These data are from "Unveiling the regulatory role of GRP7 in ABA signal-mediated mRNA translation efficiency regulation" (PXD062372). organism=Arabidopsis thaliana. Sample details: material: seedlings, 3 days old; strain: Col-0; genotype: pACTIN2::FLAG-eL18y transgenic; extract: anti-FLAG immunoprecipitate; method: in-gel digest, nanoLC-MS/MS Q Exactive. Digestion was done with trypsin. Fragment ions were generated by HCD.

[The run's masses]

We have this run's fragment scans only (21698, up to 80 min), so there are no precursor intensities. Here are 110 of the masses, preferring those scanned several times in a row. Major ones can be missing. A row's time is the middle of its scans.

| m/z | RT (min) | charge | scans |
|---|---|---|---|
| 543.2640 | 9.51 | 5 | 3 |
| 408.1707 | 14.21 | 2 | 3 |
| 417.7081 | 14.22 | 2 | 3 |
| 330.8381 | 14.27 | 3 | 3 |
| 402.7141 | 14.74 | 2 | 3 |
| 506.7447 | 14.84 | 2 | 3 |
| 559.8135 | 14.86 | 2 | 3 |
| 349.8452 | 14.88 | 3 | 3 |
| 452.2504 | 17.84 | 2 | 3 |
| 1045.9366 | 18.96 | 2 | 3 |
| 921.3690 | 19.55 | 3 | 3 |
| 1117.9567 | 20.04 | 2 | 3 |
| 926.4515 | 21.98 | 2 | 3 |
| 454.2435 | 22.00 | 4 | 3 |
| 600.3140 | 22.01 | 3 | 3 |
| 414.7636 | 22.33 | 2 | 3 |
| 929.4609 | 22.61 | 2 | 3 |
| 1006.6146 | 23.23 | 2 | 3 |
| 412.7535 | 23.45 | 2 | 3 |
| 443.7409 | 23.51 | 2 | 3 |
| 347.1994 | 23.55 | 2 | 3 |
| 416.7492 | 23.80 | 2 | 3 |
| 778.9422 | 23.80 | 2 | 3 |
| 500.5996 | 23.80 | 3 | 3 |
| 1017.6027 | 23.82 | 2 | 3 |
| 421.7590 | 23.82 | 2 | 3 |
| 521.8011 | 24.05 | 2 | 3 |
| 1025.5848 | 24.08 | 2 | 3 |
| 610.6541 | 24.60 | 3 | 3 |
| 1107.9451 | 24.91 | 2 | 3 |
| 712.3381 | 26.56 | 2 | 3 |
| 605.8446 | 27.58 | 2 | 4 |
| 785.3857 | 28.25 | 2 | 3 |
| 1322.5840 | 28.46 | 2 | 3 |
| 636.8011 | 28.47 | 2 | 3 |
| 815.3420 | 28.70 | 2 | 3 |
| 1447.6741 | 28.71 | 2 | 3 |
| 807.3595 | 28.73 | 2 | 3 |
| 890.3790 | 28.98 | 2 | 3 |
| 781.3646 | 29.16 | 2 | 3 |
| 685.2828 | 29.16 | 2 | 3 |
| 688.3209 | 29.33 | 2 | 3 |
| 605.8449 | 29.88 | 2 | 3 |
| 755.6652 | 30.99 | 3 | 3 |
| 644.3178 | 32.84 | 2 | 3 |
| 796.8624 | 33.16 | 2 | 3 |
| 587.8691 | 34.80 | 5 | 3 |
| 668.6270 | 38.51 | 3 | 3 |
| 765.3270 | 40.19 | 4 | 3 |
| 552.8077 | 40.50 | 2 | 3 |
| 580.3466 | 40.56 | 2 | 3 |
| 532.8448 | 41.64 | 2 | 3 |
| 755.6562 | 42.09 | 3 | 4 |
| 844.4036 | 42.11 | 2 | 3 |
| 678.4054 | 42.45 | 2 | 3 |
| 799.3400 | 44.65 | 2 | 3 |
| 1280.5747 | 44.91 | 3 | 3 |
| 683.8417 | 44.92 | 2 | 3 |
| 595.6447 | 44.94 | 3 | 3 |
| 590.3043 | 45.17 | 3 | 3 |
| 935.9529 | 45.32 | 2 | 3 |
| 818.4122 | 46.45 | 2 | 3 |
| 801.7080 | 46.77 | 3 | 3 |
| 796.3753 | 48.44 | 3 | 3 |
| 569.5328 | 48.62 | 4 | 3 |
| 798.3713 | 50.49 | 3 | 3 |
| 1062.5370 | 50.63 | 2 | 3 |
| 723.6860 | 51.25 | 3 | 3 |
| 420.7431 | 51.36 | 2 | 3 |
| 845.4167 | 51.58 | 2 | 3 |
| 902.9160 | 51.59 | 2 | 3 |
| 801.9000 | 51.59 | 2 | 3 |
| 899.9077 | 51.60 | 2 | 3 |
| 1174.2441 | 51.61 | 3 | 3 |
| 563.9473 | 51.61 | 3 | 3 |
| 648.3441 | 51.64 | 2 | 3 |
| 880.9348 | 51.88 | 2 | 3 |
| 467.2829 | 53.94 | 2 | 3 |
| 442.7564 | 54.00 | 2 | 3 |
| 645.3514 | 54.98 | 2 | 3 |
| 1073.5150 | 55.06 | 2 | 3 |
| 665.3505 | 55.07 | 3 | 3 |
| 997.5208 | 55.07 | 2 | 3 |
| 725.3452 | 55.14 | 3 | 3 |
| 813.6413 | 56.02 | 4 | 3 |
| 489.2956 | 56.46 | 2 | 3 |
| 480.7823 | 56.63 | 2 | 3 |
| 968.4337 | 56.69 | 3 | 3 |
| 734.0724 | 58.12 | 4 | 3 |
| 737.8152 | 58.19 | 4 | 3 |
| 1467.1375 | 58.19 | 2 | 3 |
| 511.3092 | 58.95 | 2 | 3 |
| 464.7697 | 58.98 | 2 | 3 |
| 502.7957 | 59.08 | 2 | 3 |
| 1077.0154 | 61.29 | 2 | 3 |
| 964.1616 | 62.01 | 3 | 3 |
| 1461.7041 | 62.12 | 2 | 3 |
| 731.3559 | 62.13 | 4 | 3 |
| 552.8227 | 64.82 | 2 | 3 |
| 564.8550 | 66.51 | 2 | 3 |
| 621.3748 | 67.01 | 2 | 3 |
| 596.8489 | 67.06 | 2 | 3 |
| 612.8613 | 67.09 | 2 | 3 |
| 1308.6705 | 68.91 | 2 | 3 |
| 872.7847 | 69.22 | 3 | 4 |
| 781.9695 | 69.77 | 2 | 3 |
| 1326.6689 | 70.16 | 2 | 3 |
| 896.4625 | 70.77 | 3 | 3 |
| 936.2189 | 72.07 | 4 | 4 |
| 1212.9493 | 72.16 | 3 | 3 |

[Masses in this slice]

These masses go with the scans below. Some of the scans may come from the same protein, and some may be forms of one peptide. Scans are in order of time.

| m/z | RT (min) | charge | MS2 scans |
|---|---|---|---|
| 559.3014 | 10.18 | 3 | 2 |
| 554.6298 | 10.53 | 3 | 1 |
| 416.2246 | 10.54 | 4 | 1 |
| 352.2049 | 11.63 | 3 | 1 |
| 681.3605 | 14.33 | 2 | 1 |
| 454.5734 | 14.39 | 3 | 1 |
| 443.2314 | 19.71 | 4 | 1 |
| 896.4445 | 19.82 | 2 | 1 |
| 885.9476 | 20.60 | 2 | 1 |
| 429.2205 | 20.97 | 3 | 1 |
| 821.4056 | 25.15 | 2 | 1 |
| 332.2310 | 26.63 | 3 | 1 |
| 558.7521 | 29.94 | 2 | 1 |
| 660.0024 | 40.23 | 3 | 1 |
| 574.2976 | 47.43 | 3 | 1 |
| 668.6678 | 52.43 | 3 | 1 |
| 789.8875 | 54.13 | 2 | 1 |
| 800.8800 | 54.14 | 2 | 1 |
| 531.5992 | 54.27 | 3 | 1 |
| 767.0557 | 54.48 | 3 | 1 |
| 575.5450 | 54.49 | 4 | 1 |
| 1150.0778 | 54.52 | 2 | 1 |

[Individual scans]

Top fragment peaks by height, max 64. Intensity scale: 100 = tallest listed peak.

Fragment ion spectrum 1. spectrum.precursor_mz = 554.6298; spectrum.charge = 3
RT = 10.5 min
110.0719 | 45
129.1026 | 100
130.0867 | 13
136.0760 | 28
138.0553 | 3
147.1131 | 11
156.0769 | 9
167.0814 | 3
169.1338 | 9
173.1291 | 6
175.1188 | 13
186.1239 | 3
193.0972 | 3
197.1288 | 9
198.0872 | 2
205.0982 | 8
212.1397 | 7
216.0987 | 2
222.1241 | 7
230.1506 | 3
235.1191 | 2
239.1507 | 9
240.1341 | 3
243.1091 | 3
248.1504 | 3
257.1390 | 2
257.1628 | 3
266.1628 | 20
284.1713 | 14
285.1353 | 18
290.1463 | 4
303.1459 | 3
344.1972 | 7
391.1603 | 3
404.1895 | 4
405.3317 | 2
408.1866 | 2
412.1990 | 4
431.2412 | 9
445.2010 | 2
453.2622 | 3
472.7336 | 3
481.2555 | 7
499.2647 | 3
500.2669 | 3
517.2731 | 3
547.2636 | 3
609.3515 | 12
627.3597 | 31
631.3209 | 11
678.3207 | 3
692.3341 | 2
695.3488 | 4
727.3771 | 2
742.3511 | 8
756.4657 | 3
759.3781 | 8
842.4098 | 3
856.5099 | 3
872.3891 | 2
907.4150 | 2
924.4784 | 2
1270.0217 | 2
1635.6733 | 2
Best hit: KQSGYGGQTKPVFHK (99%)
Assignments:
  110.0719 imm. H
  129.1026 y(1)-H2O
  130.0867 y(1)-NH3
  136.0760 imm. Y
  147.1131 y(1)
  239.1507 b(2)-H2O
  240.1341 b(2)-NH3
  243.1091 internal-GGQ
  257.1628 b(2)
  266.1628 y(2)-H2O
  284.1713 y(2)
  344.1972 b(3)
  431.2412 y(3)
  481.2555 internal-PVFH
  627.3597 y(5)
  678.3207 b(7)
  856.5099 y(7)
  907.4150 b(9)

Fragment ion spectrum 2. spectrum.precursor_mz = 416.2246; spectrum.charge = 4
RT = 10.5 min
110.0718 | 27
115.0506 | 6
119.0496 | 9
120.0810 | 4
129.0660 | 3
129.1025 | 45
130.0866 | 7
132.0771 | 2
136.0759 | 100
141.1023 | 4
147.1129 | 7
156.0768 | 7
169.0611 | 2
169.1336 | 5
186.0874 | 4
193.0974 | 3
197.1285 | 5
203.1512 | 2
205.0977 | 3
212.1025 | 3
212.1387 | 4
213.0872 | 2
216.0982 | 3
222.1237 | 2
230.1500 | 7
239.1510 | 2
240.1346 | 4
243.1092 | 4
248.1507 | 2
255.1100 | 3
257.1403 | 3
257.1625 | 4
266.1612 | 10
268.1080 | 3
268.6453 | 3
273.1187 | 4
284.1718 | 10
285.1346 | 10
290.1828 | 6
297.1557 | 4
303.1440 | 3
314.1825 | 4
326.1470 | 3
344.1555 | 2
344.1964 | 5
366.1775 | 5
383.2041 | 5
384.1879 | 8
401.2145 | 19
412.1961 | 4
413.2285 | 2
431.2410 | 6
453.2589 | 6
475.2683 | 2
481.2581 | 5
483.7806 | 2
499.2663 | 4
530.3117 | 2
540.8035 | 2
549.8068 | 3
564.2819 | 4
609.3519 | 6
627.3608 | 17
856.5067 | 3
Same neutral mass as scan 1, at another charge and at about the same time. The peaks in common include that scan's b(2), b(3), y(1), y(2), y(3), y(5) and y(7).
Best hit: KQSGYGGQTKPVFHK (99%)
Assignments:
  110.0718 imm. H
  115.0506 internal-GG
  120.0810 b(2)-H2O^2
  129.1025 y(1)-H2O
  130.0866 y(1)-NH3
  136.0759 imm. Y
  147.1129 y(1)
  169.1336 internal-PV-CO
  186.0874 internal-GQ
  197.1285 internal-PV
  212.1387 internal-TK-H2O
  216.0982 internal-QS
  230.1500 internal-TK
  239.1510 b(2)-H2O
  240.1346 b(2)-NH3
  243.1092 internal-GGQ
  255.1100 internal-QSG-H2O
  257.1403 internal-FH-CO
  257.1625 b(2)
  266.1612 y(2)-H2O
  273.1187 internal-QSG
  284.1718 y(2)
  285.1346 internal-FH
  314.1825 y(5)^2
  344.1555 internal-GGQT
  344.1964 b(3)
  383.2041 b(4)-H2O
  384.1879 b(4)-NH3
  401.2145 b(4)
  413.2285 y(3)-H2O
  431.2410 y(3)
  481.2581 internal-PVFH
  483.7806 y(8)-H2O^2
  530.3117 y(4)
  540.8035 y(10)-H2O^2
  549.8068 y(10)^2
  564.2819 b(5)
  627.3608 y(5)
  856.5067 y(7)

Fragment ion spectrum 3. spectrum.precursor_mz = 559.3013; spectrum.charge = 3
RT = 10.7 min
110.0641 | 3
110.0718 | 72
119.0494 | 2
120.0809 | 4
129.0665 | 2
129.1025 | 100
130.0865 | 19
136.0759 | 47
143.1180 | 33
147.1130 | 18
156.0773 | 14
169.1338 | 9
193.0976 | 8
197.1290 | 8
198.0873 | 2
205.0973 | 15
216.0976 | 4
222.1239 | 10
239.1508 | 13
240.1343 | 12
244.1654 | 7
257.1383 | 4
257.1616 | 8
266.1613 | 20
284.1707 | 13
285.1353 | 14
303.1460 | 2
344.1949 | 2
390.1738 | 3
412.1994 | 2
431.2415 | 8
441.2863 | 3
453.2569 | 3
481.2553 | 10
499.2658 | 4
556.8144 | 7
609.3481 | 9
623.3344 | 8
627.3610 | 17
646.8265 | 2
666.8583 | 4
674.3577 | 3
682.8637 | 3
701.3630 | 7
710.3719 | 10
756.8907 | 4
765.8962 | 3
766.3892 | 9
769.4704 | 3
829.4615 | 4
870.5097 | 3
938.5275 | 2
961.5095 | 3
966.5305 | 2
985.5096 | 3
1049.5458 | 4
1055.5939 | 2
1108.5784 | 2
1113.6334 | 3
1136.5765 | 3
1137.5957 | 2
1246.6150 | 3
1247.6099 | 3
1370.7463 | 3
Against scan 2, this peptide measures about 14.01 Da heavier. The peaks in common include that scan's b(2), b(3), y(1), y(2), y(3) and y(5). Shifted by that mass, divided by the ion's charge: scan 2's y(7) to 870.5097, y(10)^2 to 556.8144.
Best hit: KQSGYGGQTK(+14.02)PVFHK (90%)
Assignments:
  110.0718 imm. H
  120.0809 b(2)-H2O^2
  129.1025 y(1)-H2O
  130.0865 y(1)-NH3
  136.0759 imm. Y
  147.1130 y(1)
  169.1338 internal-PV-CO
  197.1290 internal-PV
  198.0873 internal-QS-H2O
  216.0976 internal-QS
  239.1508 b(2)-H2O
  240.1343 b(2)-NH3
  244.1654 internal-TK(+14.02)
  257.1383 internal-FH-CO
  257.1616 b(2)
  266.1613 y(2)-H2O
  284.1707 y(2)
  285.1353 internal-FH
  344.1949 b(3)
  431.2415 y(3)
  481.2553 internal-PVFH
  556.8144 y(10)^2
  623.3344 b(12)^2
  627.3610 y(5)
  666.8583 y(12)^2
  701.3630 y(13)-H2O^2
  710.3719 y(13)^2
  756.8907 b(14)-NH3^2
  765.8962 y(14)-NH3^2
  769.4704 y(6)
  870.5097 y(7)
  1049.5458 b(10)
  1055.5939 y(9)

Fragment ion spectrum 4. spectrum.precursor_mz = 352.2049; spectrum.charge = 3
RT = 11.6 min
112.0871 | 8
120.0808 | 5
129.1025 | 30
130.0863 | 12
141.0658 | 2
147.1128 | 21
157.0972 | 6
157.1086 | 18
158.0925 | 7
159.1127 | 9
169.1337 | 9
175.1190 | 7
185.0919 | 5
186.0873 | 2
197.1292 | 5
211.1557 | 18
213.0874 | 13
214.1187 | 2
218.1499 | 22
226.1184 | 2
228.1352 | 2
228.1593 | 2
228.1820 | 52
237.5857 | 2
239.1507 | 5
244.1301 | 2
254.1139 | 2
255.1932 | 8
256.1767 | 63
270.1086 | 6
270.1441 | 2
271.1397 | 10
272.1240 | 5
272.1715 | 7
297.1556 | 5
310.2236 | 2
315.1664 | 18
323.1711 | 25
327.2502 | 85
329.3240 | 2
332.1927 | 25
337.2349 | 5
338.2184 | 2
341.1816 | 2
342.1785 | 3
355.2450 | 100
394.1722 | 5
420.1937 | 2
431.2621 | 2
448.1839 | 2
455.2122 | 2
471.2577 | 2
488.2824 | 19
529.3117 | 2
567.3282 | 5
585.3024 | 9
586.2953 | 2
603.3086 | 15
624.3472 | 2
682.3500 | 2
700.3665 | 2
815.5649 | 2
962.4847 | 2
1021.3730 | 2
Best hit: RVVPDGVNAK (99%)
Assignments:
  112.0871 imm. R-NH3
  120.0808 b(2)-NH3^2
  129.1025 y(1)-H2O
  130.0863 y(1)-NH3
  147.1128 y(1)
  157.0972 internal-GV
  158.0925 internal-NA-CO
  169.1337 internal-VP-CO
  185.0919 internal-PD-CO
  186.0873 internal-NA
  197.1292 internal-VP
  213.0874 internal-PD
  214.1187 internal-VN
  218.1499 y(2)
  228.1820 a(2)
  239.1507 b(2)-NH3
  256.1767 b(2)
  270.1086 internal-PDG
  271.1397 internal-GVN
  272.1240 internal-DGV
  315.1664 y(3)-NH3
  327.2502 a(3)
  332.1927 y(3)
  337.2349 b(3)-H2O
  338.2184 b(3)-NH3
  342.1785 internal-GVNA
  355.2450 b(3)
  431.2621 y(4)
  471.2577 y(5)-NH3
  488.2824 y(5)
  567.3282 b(5)
  585.3024 y(6)-H2O
  603.3086 y(6)
  624.3472 b(6)
  682.3500 y(7)-H2O
  700.3665 y(7)

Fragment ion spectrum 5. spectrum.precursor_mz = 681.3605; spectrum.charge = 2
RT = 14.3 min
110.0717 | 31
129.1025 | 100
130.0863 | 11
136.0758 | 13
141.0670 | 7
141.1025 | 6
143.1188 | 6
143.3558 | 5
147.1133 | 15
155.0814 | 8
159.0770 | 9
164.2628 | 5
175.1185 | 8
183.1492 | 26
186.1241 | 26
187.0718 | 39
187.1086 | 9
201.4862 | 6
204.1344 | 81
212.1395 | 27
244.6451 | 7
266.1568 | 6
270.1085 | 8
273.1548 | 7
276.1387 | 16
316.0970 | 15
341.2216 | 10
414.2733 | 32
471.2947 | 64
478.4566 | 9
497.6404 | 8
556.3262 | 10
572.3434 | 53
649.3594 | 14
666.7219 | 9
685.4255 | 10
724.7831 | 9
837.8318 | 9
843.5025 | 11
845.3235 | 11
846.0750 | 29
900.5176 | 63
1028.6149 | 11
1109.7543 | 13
Best hit: GEM(+15.99)KGSAITGPIGK (99%)
Assignments:
  129.1025 y(1)-H2O
  130.0863 y(1)-NH3
  147.1133 y(1)
  155.0814 internal-GP
  159.0770 a(2)
  186.1241 y(2)-H2O
  187.0718 b(2)
  187.1086 y(2)-NH3
  204.1344 y(2)
  270.1085 b(3)-CH4SO
  273.1548 internal-KGS
  276.1387 internal-M(+15.99)K
  316.0970 b(3)-H2O
  414.2733 y(4)
  471.2947 y(5)
  572.3434 y(6)
  649.3594 prec-CH4SO^2
  685.4255 y(7)
  843.5025 y(9)
  900.5176 y(10)
  1028.6149 y(11)

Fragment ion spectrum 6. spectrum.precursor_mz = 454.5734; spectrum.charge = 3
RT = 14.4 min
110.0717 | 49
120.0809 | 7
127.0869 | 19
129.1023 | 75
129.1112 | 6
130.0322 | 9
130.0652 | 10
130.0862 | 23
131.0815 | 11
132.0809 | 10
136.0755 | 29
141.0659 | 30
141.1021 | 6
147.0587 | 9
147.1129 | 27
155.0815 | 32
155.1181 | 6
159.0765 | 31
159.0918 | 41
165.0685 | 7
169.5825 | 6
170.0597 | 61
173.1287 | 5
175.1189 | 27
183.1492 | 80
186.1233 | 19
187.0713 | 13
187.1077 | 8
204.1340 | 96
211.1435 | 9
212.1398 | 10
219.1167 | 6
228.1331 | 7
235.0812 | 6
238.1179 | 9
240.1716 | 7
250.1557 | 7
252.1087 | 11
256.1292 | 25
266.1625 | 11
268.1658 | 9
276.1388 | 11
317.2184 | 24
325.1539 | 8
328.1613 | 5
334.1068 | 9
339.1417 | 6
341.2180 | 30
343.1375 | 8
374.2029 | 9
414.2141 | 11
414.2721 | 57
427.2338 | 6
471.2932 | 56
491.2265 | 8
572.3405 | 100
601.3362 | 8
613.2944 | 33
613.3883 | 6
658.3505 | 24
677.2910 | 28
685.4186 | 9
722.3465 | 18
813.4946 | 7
The same neutral mass as scan 5, in a different charge state and at about the same time. Recurring here: that scan's b(2), y(1), y(2), y(4), y(5), y(6) and y(7).
Best hit: GEM(+15.99)KGSAITGPIGK (99%)
Assignments:
  129.1023 y(1)-H2O
  130.0862 y(1)-NH3
  147.1129 y(1)
  159.0765 a(2)
  186.1233 y(2)-H2O
  187.0713 b(2)
  187.1077 y(2)-NH3
  204.1340 y(2)
  238.1179 internal-TGP-H2O
  256.1292 internal-TGP
  268.1658 internal-GPI
  317.2184 y(3)
  334.1068 b(3)
  414.2721 y(4)
  471.2932 y(5)
  572.3405 y(6)
  613.2944 b(7)-CH4SO
  677.2910 b(7)
  685.4186 y(7)

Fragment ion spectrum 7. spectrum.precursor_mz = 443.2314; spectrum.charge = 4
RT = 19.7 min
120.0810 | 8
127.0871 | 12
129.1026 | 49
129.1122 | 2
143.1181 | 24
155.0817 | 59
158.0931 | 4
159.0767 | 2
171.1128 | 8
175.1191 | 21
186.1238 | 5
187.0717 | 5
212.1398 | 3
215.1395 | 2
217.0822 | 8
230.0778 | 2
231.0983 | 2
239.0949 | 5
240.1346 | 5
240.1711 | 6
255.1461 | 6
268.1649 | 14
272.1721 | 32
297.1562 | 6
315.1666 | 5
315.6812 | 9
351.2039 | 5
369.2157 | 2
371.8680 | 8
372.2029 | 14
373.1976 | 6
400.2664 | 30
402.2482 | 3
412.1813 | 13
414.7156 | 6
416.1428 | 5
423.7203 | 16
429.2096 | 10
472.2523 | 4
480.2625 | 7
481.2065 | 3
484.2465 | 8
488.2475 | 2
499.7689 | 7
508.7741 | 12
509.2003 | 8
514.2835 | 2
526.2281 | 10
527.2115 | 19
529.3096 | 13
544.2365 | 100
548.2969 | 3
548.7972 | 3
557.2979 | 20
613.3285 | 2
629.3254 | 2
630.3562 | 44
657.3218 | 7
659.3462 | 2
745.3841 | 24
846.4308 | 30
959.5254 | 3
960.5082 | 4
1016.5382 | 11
Best hit: KGENDLPGLTDTEKPR (99%)
Assignments:
  127.0871 internal-PG-CO
  129.1122 imm. R
  143.1181 internal-GL-CO
  155.0817 internal-PG
  158.0931 y(1)-NH3
  159.0767 internal-GE-CO
  171.1128 internal-GL
  175.1191 y(1)
  186.1238 b(2)
  187.0717 internal-GE
  215.1395 internal-LT
  217.0822 internal-TD
  230.0778 internal-ND
  231.0983 internal-TE
  255.1461 y(2)-NH3
  268.1649 internal-LPG
  272.1721 y(2)
  297.1562 b(3)-H2O
  315.1666 b(3)
  315.6812 y(5)^2
  369.2157 internal-PGLT
  371.8680 y(10)^3
  373.1976 y(6)^2
  400.2664 y(3)
  412.1813 b(4)-NH3
  414.7156 y(7)-H2O^2
  416.1428 internal-GEND
  423.7203 y(7)^2
  429.2096 b(4)
  480.2625 y(8)^2
  499.7689 y(9)-H2O^2
  508.7741 y(9)^2
  526.2281 b(5)-H2O
  527.2115 b(5)-NH3
  529.3096 y(4)
  544.2365 b(5)
  548.2969 y(10)-H2O^2
  548.7972 y(10)-H2O^2 isotope
  557.2979 y(10)^2
  613.3285 y(5)-NH3
  629.3254 a(6)
  630.3562 y(5)
  657.3218 b(6)
  745.3841 y(6)
  846.4308 y(7)
  959.5254 y(8)
  1016.5382 y(9)

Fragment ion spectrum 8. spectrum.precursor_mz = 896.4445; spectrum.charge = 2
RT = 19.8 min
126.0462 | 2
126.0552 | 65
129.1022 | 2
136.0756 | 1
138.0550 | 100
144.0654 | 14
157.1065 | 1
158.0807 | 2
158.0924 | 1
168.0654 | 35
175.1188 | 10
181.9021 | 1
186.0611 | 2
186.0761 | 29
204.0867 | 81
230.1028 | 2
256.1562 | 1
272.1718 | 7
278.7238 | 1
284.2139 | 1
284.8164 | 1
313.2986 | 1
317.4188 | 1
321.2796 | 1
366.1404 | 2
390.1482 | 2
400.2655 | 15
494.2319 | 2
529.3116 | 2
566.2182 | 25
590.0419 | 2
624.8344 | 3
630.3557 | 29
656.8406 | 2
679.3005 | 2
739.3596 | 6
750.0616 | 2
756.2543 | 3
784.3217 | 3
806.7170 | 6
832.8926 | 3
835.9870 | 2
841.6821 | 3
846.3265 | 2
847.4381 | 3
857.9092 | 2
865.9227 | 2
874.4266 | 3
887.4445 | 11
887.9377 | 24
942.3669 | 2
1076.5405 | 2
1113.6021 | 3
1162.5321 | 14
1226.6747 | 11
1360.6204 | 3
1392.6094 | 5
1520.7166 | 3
Best hit: KGENDLPGLTDTEKPR and a sodium ion in place of a proton (+21.982 Da), position not fixed by the fragments (40%); else none of these (60%)
Assignments:
  157.1065 y(1)-H2O
  158.0924 y(1)-NH3
  175.1188 y(1)
  272.1718 y(2)
  400.2655 y(3)
  529.3116 y(4)
  566.2182 b(5)
  630.3557 y(5)
  679.3005 b(6)
  887.4445 prec-H2O^2
  887.9377 prec-NH3^2
  1162.5321 b(11)
  1226.6747 y(11)
  1392.6094 b(13)
  1520.7166 b(14)

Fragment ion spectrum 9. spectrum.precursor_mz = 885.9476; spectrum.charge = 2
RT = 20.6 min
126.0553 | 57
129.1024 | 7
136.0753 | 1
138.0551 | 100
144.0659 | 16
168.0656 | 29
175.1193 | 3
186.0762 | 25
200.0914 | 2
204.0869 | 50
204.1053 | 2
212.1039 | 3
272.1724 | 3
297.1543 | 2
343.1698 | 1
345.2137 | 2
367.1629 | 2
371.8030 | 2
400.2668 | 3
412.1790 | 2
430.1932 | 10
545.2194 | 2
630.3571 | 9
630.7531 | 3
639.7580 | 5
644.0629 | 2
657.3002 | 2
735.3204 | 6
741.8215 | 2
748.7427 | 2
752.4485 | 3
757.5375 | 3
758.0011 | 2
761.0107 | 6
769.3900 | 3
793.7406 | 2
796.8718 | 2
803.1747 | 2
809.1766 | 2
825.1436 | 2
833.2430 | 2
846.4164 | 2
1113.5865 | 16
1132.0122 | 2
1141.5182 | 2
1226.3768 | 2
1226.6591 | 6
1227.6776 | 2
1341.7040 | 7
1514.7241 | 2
Relative to scan 7, this peptide measures about 0.98 Da heavier. The peaks in common include scan 7's y(1), y(2), y(3) and y(5). Shifted by that mass: scan 7's b(4) to 430.1932, b(5) to 545.2194.
Best hit: KGEN(+0.98)DLPGLTDTEKPR (99%)
Assignments:
  175.1193 y(1)
  272.1724 y(2)
  297.1543 b(3)-H2O
  400.2668 y(3)
  412.1790 b(4)-H2O
  430.1932 b(4)
  545.2194 b(5)
  630.3571 y(5)
  1113.5865 y(10)
  1226.6591 y(11)
  1341.7040 y(12)

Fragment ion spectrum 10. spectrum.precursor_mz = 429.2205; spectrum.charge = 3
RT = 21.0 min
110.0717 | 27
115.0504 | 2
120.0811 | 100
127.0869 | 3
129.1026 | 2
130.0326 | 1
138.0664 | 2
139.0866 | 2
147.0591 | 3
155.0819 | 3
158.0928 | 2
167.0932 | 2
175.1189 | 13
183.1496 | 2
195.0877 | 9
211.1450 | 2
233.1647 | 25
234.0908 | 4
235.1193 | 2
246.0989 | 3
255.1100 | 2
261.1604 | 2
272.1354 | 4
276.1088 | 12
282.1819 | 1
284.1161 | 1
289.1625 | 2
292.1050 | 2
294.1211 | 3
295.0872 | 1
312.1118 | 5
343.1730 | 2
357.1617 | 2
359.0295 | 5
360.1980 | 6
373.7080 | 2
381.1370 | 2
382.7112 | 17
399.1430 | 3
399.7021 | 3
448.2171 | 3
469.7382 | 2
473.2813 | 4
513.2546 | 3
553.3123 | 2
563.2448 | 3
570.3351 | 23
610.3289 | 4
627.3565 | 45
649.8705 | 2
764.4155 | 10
Best hit: FLSC(+71.04)HGPLANR (90%)
Assignments:
  110.0717 imm. H
  120.0811 imm. F
  127.0869 internal-GP-CO
  155.0819 internal-GP
  158.0928 y(1)-NH3
  167.0932 internal-HG-CO
  175.1189 y(1)
  183.1496 internal-PL-CO
  195.0877 internal-HG
  211.1450 internal-PL
  233.1647 a(2)
  261.1604 b(2)
  272.1354 y(2)-NH3
  282.1819 internal-PLA
  284.1161 internal-C(+71.04)H-CO
  289.1625 y(2)
  312.1118 internal-C(+71.04)H
  343.1730 y(3)-NH3
  360.1980 y(3)
  382.7112 y(7)^2
  399.1430 internal-SC(+71.04)H
  469.7382 y(8)^2
  473.2813 y(4)
  513.2546 y(9)^2
  553.3123 y(5)-NH3
  570.3351 y(5)
  610.3289 y(6)-NH3
  627.3565 y(6)
  764.4155 y(7)

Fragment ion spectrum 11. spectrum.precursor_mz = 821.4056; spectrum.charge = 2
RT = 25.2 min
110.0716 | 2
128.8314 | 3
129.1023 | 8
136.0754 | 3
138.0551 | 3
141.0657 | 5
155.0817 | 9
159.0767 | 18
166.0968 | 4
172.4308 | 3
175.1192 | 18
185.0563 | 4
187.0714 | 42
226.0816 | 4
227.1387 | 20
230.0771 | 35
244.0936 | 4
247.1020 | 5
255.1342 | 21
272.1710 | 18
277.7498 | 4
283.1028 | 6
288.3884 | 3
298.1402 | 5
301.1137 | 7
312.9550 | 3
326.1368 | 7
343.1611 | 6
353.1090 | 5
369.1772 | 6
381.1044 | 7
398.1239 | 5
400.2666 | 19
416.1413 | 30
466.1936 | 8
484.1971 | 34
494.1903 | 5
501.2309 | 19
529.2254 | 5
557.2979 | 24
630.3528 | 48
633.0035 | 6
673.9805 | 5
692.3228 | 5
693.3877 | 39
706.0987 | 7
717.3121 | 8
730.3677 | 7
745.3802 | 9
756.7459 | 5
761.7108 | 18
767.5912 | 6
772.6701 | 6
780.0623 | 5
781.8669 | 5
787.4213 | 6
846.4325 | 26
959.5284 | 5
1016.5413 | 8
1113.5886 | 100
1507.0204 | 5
Compared with scan 7, the neutral mass is about 128.10 Da lighter. The peaks in common include scan 7's y(1), y(2), y(3), y(5), y(6), y(7), y(9) and y(10)^2. Shifted by that mass: that scan's b(3) to 187.0714 (b(2) here), b(4) to 301.1137 (b(3) here), b(5) to 416.1413 (b(4) here), b(6) to 529.2254 (b(5) here).
Best hit: GENDLPGLTDTEKPR (99%)
Assignments:
  155.0817 internal-PG
  159.0767 a(2)
  175.1192 y(1)
  187.0714 b(2)
  226.0816 internal-EN-H2O
  230.0771 internal-ND
  244.0936 internal-EN
  272.1710 y(2)
  283.1028 b(3)-H2O
  301.1137 b(3)
  343.1611 internal-NDL
  400.2666 y(3)
  416.1413 b(4)
  501.2309 a(5)
  529.2254 b(5)
  557.2979 y(10)^2
  630.3528 y(5)
  745.3802 y(6)
  846.4325 y(7)
  1016.5413 y(9)
  1113.5886 y(10)

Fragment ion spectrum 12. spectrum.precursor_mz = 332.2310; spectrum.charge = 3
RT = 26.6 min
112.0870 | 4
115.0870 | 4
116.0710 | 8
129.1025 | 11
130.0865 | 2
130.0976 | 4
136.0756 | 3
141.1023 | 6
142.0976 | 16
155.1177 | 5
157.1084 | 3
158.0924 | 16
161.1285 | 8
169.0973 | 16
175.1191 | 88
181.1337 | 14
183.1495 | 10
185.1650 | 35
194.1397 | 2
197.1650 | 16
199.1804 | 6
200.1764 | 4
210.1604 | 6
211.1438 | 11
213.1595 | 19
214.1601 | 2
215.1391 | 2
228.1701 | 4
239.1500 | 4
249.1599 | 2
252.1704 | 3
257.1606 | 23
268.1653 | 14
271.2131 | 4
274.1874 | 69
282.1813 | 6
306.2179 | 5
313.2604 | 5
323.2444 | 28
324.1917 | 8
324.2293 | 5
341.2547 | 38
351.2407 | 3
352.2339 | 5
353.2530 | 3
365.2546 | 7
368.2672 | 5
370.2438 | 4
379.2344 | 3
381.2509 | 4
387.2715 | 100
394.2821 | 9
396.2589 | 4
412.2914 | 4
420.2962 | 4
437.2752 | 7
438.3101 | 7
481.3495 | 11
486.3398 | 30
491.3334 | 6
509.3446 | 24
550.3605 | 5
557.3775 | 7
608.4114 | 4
Best hit: KVLPAVIVR (99%)
Assignments:
  112.0870 imm. R-NH3
  141.1023 internal-PA-CO
  157.1084 y(1)-H2O
  158.0924 y(1)-NH3
  169.0973 internal-PA
  175.1191 y(1)
  185.1650 internal-VL-CO
  194.1397 y(3)^2
  200.1764 a(2)
  210.1604 b(2)-H2O
  211.1438 b(2)-NH3
  213.1595 internal-VL
  228.1701 b(2)
  257.1606 y(2)-NH3
  268.1653 internal-PAV
  274.1874 y(2)
  282.1813 internal-LPA
  313.2604 a(3)
  323.2444 b(3)-H2O
  324.2293 b(3)-NH3
  341.2547 b(3)
  370.2438 y(3)-NH3
  381.2509 internal-VLPA
  387.2715 y(3)
  420.2962 b(4)-H2O
  438.3101 b(4)
  481.3495 a(5)
  486.3398 y(4)
  491.3334 b(5)-H2O
  509.3446 b(5)
  557.3775 y(5)
  608.4114 b(6)

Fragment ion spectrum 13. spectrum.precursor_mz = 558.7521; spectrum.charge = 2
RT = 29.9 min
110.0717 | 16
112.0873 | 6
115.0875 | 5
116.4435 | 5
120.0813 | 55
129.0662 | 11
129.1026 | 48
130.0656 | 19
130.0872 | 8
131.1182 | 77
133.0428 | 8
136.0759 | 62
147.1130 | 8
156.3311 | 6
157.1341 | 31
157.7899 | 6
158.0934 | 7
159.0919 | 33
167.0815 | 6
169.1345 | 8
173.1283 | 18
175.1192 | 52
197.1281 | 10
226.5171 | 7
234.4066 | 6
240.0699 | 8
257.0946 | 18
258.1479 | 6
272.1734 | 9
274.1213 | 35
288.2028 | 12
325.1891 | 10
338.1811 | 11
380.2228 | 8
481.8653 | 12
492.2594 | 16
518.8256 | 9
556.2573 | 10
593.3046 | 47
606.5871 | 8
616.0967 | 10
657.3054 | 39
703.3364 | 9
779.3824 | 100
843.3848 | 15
Best hit: LC(+57.02)WTAM(+15.99)YR (99%)
Assignments:
  112.0873 imm. R-NH3
  133.0428 imm. C(cam)
  136.0759 imm. Y
  158.0934 y(1)-NH3
  159.0919 imm. W
  175.1192 y(1)
  274.1213 b(2)
  338.1811 y(2)
  492.2594 y(4)-CH4SO
  556.2573 y(4)
  593.3046 y(5)-CH4SO
  657.3054 y(5)
  779.3824 y(6)-CH4SO
  843.3848 y(6)

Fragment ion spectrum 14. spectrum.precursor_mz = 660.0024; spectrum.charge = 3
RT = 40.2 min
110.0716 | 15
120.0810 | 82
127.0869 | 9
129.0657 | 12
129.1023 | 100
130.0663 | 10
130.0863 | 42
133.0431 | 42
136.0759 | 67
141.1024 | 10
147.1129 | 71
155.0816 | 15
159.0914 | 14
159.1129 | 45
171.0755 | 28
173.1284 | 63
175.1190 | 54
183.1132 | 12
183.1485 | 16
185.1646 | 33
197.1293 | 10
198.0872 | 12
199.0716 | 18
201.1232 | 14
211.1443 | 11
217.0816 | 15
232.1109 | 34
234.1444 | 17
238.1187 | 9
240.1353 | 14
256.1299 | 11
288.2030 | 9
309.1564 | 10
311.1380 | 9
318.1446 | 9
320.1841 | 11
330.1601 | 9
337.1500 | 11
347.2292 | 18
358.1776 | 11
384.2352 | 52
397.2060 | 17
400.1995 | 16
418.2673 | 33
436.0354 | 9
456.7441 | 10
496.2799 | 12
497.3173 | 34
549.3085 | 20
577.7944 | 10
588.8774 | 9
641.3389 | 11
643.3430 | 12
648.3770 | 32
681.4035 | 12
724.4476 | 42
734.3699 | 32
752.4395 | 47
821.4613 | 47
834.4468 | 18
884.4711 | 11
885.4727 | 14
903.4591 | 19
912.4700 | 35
Best hit: LNRLPSAC(+57.02)VGDM(+15.99)VMATVK (99%)
Assignments:
  129.1023 y(1)-H2O
  130.0863 y(1)-NH3
  133.0431 imm. C(cam)
  147.1129 y(1)
  201.1232 y(4)-NH3^2
  238.1187 internal-PSA-H2O
  256.1299 internal-PSA
  347.2292 y(3)
  384.2352 b(3)
  418.2673 y(4)
  456.7441 b(8)^2
  497.3173 b(4)
  549.3085 y(5)
  648.3770 y(6)
  681.4035 b(6)
  724.4476 a(7)
  752.4395 b(7)
  903.4591 y(9)-CH4SO
  912.4700 b(8)

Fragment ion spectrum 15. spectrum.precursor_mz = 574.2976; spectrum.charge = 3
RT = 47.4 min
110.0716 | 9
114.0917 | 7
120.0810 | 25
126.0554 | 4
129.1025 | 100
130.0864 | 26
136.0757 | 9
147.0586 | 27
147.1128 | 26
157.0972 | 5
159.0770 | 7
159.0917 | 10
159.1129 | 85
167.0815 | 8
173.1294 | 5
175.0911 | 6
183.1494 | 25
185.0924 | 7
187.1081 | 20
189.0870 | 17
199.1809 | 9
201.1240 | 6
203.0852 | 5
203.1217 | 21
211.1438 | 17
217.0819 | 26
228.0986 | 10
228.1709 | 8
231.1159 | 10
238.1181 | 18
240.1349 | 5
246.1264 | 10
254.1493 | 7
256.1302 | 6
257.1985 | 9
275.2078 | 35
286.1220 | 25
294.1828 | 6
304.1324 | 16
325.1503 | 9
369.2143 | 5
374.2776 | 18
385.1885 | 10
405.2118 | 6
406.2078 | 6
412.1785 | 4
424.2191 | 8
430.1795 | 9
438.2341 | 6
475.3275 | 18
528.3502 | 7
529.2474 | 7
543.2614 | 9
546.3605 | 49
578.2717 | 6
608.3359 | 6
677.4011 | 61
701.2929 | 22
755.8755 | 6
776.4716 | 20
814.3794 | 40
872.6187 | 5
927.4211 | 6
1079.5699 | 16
Best hit: LPSAC(+71.04)VGDMVMATVKK (70%); else none of these (30%)
Assignments:
  129.1025 y(1)-H2O
  130.0864 y(1)-NH3
  147.1128 y(1)
  183.1494 a(2)
  211.1438 b(2)
  238.1181 internal-PSA-H2O
  256.1302 internal-PSA
  257.1985 y(2)-H2O
  275.2078 y(2)
  286.1220 internal-MAT-H2O
  304.1324 internal-MAT
  369.2143 b(4)
  374.2776 y(3)
  430.1795 internal-PSAC(+71.04)
  475.3275 y(4)
  528.3502 y(5)-H2O
  529.2474 internal-PSAC(+71.04)V
  543.2614 b(5)
  546.3605 y(5)
  677.4011 y(6)
  755.8755 y(14)^2
  776.4716 y(7)
  814.3794 b(8)
  927.4211 b(9)-H2O
  1079.5699 y(10)

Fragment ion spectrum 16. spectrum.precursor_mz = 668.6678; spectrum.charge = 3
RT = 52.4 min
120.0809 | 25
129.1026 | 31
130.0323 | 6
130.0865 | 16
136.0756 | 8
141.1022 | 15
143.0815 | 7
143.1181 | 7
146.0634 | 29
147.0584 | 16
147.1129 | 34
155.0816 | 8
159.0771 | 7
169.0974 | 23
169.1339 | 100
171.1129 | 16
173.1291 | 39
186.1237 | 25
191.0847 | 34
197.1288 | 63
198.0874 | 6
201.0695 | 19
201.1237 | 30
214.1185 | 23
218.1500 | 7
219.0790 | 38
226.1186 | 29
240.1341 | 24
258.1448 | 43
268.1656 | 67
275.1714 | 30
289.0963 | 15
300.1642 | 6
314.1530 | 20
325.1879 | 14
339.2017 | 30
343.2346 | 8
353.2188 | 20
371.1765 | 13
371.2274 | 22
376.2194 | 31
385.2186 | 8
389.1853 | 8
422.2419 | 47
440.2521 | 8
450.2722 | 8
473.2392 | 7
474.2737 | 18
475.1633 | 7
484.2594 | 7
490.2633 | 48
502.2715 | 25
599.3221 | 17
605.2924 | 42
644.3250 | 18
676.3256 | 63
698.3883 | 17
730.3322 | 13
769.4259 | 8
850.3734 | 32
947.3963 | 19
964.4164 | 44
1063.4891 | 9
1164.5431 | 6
Best hit: MSLGLPVAATVNC(+71.04)ADNTGAK (90%)
Assignments:
  129.1026 y(1)-H2O
  130.0865 y(1)-NH3
  143.0815 internal-AA
  143.1181 internal-LG-CO
  147.1129 y(1)
  159.0771 internal-TG
  169.1339 internal-PV-CO
  171.1129 internal-LG
  186.1237 internal-VN-CO
  191.0847 a(2)
  197.1288 internal-PV
  201.0695 b(2)-H2O
  201.1237 y(2)-NH3
  214.1185 internal-VN
  218.1500 y(2)
  219.0790 b(2)
  258.1448 y(3)-NH3
  268.1656 internal-GLP
  275.1714 y(3)
  289.0963 internal-NC(+71.04)
  314.1530 b(3)-H2O
  339.2017 internal-PVAA
  371.1765 b(4)-H2O
  371.2274 internal-SLGL
  376.2194 y(4)
  389.1853 b(4)
  440.2521 internal-PVAAT
  473.2392 y(5)-NH3
  474.2737 a(5)
  475.1633 internal-NC(+71.04)AD
  484.2594 b(5)-H2O
  490.2633 y(5)
  502.2715 b(5)
  599.3221 b(6)
  605.2924 y(6)
  676.3256 y(7)
  698.3883 b(7)
  769.4259 b(8)
  850.3734 y(8)
  947.3963 y(9)-NH3
  964.4164 y(9)
  1063.4891 y(10)
  1164.5431 y(11)

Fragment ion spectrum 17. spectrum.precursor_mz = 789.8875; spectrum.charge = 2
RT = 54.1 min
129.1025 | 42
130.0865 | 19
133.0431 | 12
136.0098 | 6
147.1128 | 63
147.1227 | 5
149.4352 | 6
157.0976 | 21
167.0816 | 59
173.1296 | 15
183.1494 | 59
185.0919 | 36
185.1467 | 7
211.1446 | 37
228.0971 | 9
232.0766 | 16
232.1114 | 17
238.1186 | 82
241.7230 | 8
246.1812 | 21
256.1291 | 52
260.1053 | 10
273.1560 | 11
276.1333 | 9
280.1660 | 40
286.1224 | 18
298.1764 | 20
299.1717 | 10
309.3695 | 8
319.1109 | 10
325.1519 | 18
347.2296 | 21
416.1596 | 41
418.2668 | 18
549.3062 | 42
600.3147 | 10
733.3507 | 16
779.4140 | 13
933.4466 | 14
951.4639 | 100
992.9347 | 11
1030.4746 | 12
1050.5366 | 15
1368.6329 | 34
Against scan 14, this peptide measures about 399.22 Da lighter. Shared peaks include scan 14's y(1), y(3), y(4) and y(5).
Best hit: LPSAC(+57.02)VGDMVMATVK (99%)
Assignments:
  129.1025 y(1)-H2O
  130.0865 y(1)-NH3
  133.0431 imm. C(cam)
  147.1128 y(1)
  157.0976 internal-VG
  167.0816 internal-PS-H2O
  183.1494 a(2)
  185.0919 internal-PS
  211.1446 b(2)
  232.0766 internal-AC(+57.02)
  232.1114 internal-C(+57.02)V-CO
  238.1186 internal-PSA-H2O
  246.1812 y(2)
  256.1291 internal-PSA
  260.1053 internal-C(+57.02)V
  280.1660 b(3)-H2O
  298.1764 b(3)
  347.2296 y(3)
  416.1596 internal-PSAC(+57.02)
  418.2668 y(4)
  549.3062 y(5)
  733.3507 y(14)^2
  779.4140 y(7)
  933.4466 y(9)-H2O
  951.4639 y(9)
  1030.4746 b(10)
  1050.5366 y(10)
  1368.6329 y(13)

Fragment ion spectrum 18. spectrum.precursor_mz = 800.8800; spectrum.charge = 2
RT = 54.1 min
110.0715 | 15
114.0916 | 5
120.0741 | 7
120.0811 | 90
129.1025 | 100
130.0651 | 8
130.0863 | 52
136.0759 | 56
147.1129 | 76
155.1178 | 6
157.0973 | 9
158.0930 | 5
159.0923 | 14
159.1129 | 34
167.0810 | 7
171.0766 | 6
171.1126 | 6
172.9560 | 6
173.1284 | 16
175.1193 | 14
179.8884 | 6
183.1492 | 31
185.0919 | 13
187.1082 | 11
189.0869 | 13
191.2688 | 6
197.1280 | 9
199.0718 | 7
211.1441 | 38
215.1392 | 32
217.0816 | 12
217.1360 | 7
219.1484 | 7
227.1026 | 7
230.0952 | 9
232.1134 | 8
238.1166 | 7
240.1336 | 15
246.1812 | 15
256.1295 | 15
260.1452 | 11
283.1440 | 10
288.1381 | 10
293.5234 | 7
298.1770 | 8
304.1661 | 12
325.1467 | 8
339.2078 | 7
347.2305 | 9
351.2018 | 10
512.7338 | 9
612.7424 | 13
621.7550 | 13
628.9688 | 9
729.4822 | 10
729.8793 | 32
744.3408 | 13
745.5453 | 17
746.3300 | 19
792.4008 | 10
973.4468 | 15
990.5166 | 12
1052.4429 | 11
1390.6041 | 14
Relative to scan 17, this peptide measures about 21.98 Da heavier. The peaks in common include scan 17's b(2), b(3), y(1), y(2) and y(3). Shifted by that mass, divided by the ion's charge: that scan's b(10) to 1052.4429, y(9) to 973.4468, y(13) to 1390.6041, y(14)^2 to 744.3408.
Best hit: LPSAC(+57.02)VGDMVMATVK, carrying a sodium ion in place of a proton (+21.982 Da) at an undetermined site (90%)
Assignments:
  129.1025 y(1)-H2O
  130.0863 y(1)-NH3
  147.1129 y(1)
  183.1492 a(2)
  211.1441 b(2)
  238.1166 internal-PSA-H2O
  246.1812 y(2)
  256.1295 internal-PSA
  298.1770 b(3)
  347.2305 y(3)
  351.2018 b(4)-H2O
  744.3408 y(14)^2
  973.4468 y(9)
  1052.4429 b(10)
  1390.6041 y(13)

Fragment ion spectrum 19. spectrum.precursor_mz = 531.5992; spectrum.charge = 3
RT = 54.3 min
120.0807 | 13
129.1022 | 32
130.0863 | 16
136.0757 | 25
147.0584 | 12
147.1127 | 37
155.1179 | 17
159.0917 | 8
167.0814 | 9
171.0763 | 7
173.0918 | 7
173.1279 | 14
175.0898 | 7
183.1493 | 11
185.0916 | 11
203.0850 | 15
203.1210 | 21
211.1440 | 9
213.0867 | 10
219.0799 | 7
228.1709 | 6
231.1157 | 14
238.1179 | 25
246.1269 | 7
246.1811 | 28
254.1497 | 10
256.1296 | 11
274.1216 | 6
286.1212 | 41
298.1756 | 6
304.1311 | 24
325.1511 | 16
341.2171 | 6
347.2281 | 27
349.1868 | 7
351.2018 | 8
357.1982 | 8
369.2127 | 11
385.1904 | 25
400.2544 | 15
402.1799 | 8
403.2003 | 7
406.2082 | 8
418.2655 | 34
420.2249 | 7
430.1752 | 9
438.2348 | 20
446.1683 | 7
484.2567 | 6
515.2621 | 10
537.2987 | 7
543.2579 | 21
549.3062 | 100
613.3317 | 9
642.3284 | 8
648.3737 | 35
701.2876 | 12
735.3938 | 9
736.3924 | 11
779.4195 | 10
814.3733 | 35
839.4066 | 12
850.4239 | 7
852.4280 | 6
Relative to scan 17, the neutral mass is about 14.02 Da heavier. The peaks in common include scan 17's b(2), b(3), y(1), y(2), y(3), y(4), y(5) and y(7).
Best hit: LPSAC(+71.04)VGDMVMATVK (90%)
Assignments:
  129.1022 y(1)-H2O
  130.0863 y(1)-NH3
  147.1127 y(1)
  167.0814 internal-PS-H2O
  173.0918 internal-AT
  175.0898 internal-MA-CO
  183.1493 a(2)
  185.0916 internal-PS
  203.0850 internal-MA
  203.1210 internal-MV-CO
  211.1440 b(2)
  228.1709 y(2)-H2O
  231.1157 internal-MV
  238.1179 internal-PSA-H2O
  246.1269 internal-C(+71.04)V-CO
  246.1811 y(2)
  256.1296 internal-PSA
  274.1216 internal-C(+71.04)V
  286.1212 internal-MAT-H2O
  298.1756 b(3)
  304.1311 internal-MAT
  341.2171 a(4)
  347.2281 y(3)
  351.2018 b(4)-H2O
  369.2127 b(4)
  400.2544 y(4)-H2O
  402.1799 internal-AC(+71.04)VG
  403.2003 internal-VMAT
  418.2655 y(4)
  430.1752 internal-PSAC(+71.04)
  446.1683 internal-C(+71.04)VGD
  515.2621 a(5)
  543.2579 b(5)
  549.3062 y(5)
  642.3284 b(6)
  648.3737 y(6)
  779.4195 y(7)
  814.3733 b(8)

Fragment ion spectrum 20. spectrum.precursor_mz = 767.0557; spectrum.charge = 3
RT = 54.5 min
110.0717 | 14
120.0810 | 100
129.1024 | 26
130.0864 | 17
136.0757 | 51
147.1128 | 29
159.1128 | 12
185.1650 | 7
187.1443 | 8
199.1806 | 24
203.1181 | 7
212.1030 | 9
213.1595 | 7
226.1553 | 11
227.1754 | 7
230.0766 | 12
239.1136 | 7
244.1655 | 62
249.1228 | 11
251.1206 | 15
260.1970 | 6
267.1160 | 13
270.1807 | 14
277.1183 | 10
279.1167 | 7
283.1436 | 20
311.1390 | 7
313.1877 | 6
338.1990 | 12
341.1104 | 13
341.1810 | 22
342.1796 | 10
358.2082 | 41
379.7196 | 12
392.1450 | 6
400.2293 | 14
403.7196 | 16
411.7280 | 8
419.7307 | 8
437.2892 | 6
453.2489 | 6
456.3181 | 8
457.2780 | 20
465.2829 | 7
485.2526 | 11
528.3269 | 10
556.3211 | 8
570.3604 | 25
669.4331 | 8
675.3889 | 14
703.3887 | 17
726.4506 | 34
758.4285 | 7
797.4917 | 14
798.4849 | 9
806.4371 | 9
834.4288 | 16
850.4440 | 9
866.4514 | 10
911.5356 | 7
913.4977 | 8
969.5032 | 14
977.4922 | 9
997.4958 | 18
Best hit: RKDGVFMYFEDNAGVIVNPK (99%)
Assignments:
  120.0810 imm. F
  129.1024 y(1)-H2O
  130.0864 y(1)-NH3
  136.0757 imm. Y
  147.1128 y(1)
  185.1650 internal-VI-CO
  212.1030 internal-NP
  213.1595 internal-VI
  226.1553 y(2)-H2O
  230.0766 internal-DN
  244.1655 y(2)
  249.1228 internal-FE-CO
  251.1206 internal-FM-CO
  270.1807 internal-GVI
  277.1183 internal-FE
  279.1167 internal-FM
  283.1436 internal-YF-CO
  311.1390 internal-YF
  341.1810 y(3)-NH3
  342.1796 internal-NAGV
  358.2082 y(3)
  392.1450 internal-FED
  400.2293 b(3)
  457.2780 y(4)
  528.3269 a(5)
  556.3211 b(5)
  570.3604 y(5)
  669.4331 y(6)
  675.3889 a(6)
  703.3887 b(6)
  726.4506 y(7)
  797.4917 y(8)
  806.4371 a(7)
  834.4288 b(7)
  911.5356 y(9)
  969.5032 a(8)
  997.4958 b(8)

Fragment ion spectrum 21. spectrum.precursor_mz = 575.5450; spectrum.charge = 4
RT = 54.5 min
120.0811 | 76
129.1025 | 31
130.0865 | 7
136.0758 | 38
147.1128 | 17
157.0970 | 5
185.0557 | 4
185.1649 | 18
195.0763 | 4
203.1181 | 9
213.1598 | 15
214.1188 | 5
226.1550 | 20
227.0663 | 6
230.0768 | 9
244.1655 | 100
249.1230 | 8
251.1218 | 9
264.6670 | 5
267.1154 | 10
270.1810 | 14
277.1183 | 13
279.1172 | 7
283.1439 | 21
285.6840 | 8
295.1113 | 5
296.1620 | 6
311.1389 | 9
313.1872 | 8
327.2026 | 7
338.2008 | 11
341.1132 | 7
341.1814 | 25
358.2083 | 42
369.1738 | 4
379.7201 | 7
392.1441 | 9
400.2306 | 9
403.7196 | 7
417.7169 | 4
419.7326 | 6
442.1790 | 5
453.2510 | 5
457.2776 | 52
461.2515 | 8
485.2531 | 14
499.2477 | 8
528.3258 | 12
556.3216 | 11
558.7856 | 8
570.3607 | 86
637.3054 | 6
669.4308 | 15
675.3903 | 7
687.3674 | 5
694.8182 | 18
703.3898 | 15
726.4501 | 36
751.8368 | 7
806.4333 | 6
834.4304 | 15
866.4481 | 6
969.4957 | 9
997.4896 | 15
The same neutral mass as scan 20, in a different charge state and at about the same time. The peaks in common include that scan's b(8), y(1), y(2), y(3), y(4), y(5), y(6) and y(7).
Best hit: RKDGVFMYFEDNAGVIVNPK (99%)
Assignments:
  120.0811 imm. F
  129.1025 y(1)-H2O
  130.0865 y(1)-NH3
  136.0758 imm. Y
  147.1128 y(1)
  157.0970 internal-GV
  185.1649 internal-VI-CO
  213.1598 internal-VI
  214.1188 internal-VN
  226.1550 y(2)-H2O
  230.0768 internal-DN
  244.1655 y(2)
  249.1230 internal-FE-CO
  251.1218 internal-FM-CO
  267.1154 internal-MY-CO
  270.1810 internal-GVI
  277.1183 internal-FE
  279.1172 internal-FM
  283.1439 internal-YF-CO
  285.6840 y(5)^2
  295.1113 internal-MY
  311.1389 internal-YF
  327.2026 internal-IVN
  341.1814 y(3)-NH3
  358.2083 y(3)
  392.1441 internal-FED
  400.2306 b(3)
  417.7169 b(7)^2
  442.1790 internal-FMY
  457.2776 y(4)
  499.2477 b(8)^2
  528.3258 a(5)
  556.3216 b(5)
  570.3607 y(5)
  637.3054 b(10)^2
  669.4308 y(6)
  675.3903 a(6)
  694.8182 b(11)^2
  703.3898 b(6)
  726.4501 y(7)
  751.8368 b(12)^2
  806.4333 a(7)
  834.4304 b(7)
  969.4957 a(8)
  997.4896 b(8)

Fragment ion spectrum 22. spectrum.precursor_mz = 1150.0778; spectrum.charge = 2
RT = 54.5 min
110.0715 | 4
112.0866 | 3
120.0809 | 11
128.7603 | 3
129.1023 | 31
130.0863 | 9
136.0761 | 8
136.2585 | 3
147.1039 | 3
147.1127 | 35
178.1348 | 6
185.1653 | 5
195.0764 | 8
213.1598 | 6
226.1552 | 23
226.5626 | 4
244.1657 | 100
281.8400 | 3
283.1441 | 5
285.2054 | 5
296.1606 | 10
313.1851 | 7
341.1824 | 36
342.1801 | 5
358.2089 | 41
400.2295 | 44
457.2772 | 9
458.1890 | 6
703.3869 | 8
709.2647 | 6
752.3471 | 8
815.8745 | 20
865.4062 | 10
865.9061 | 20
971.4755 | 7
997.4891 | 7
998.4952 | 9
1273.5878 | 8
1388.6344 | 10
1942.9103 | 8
Same neutral mass as scan 20, in a different charge state and at about the same time. The peaks in common include scan 20's b(3), b(6), b(8), y(1), y(2), y(3) and y(4).
Best hit: RKDGVFMYFEDNAGVIVNPK (99%)
Assignments:
  112.0866 imm. R-NH3
  120.0809 imm. F
  129.1023 y(1)-H2O
  130.0863 y(1)-NH3
  136.0761 imm. Y
  147.1127 y(1)
  185.1653 internal-VI-CO
  213.1598 internal-VI
  226.1552 y(2)-H2O
  244.1657 y(2)
  285.2054 b(2)
  341.1824 y(3)-NH3
  342.1801 internal-NAGV
  358.2089 y(3)
  400.2295 b(3)
  457.2772 y(4)
  703.3869 b(6)
  815.8745 b(14)^2
  865.4062 b(15)^2
  865.9061 b(15)^2 isotope
  971.4755 b(17)^2
  997.4891 b(8)
  1273.5878 b(10)
  1388.6344 b(11)

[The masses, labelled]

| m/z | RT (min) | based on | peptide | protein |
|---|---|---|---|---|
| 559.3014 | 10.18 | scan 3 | KQSGYGGQTK(+14.02)PVFHK | RPL36AA |
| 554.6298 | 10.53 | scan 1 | KQSGYGGQTKPVFHK | RPL36AA |
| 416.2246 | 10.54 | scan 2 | KQSGYGGQTKPVFHK | RPL36AA |
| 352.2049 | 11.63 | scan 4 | RVVPDGVNAK | RPL10A |
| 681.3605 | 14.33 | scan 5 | GEM(+15.99)KGSAITGPIGK | RPL23A |
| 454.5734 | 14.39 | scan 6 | GEM(+15.99)KGSAITGPIGK | RPL23A |
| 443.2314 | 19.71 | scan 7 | KGENDLPGLTDTEKPR | RPS6A |
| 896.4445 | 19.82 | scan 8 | KGENDLPGLTDTEKPR plus a sodium ion in place of a proton (+21.982 Da), site not determined (only a guess) | RPS6A, if the peptide is right |
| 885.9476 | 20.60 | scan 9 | KGEN(+0.98)DLPGLTDTEKPR | RPS6A |
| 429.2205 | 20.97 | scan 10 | FLSC(+71.04)HGPLANR | RPL10A (or a close relative) |
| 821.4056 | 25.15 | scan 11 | GENDLPGLTDTEKPR | RPS6A |
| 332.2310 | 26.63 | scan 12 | KVLPAVIVR | RPL23A |
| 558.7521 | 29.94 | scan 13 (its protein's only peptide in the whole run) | LC(+57.02)WTAM(+15.99)YR | RPL24A (rests on one peptide) |
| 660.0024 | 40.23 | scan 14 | LNRLPSAC(+57.02)VGDM(+15.99)VMATVK | RPL23A |
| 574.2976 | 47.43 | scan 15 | LPSAC(+71.04)VGDMVMATVKK (uncertain) | RPL23A, if the peptide is right |
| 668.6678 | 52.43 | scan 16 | MSLGLPVAATVNC(+71.04)ADNTGAK | RPL23A |
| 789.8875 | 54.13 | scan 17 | LPSAC(+57.02)VGDMVMATVK | RPL23A |
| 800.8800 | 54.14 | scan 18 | LPSAC(+57.02)VGDMVMATVK, carrying a sodium ion in place of a proton (+21.982 Da) at an undetermined site | RPL23A |
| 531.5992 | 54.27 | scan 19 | LPSAC(+71.04)VGDMVMATVK | RPL23A |
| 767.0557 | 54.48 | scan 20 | RKDGVFMYFEDNAGVIVNPK | RPL23A |
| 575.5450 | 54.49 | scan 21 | RKDGVFMYFEDNAGVIVNPK | RPL23A |
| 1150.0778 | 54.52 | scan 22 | RKDGVFMYFEDNAGVIVNPK | RPL23A |

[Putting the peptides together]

- Scans 4 and 10: 2 peptides of Large ribosomal subunit protein uL16z (RPL10A, Q93VT9). These scans cover residues 189-209 of its 220 residues. 1 of the peptides could also come from a close relative.
- Scans 5, 6, 12, 14, 16, 17, 18, 19, 20, 21 and 22: 6 peptides of Large ribosomal subunit protein uL14x/uL14z/uL14y (RPL23A, P49690). These scans cover residues 16-35, 49-66, 75-83 and 90-123 of its 140 residues. Scan 15 may belong here too.
- Scans 7, 9 and 11: 2 peptides of Small ribosomal subunit protein eS6z (RPS6A, O48549). These scans cover residues 118-133 of its 250 residues. Scan 8 may belong here too.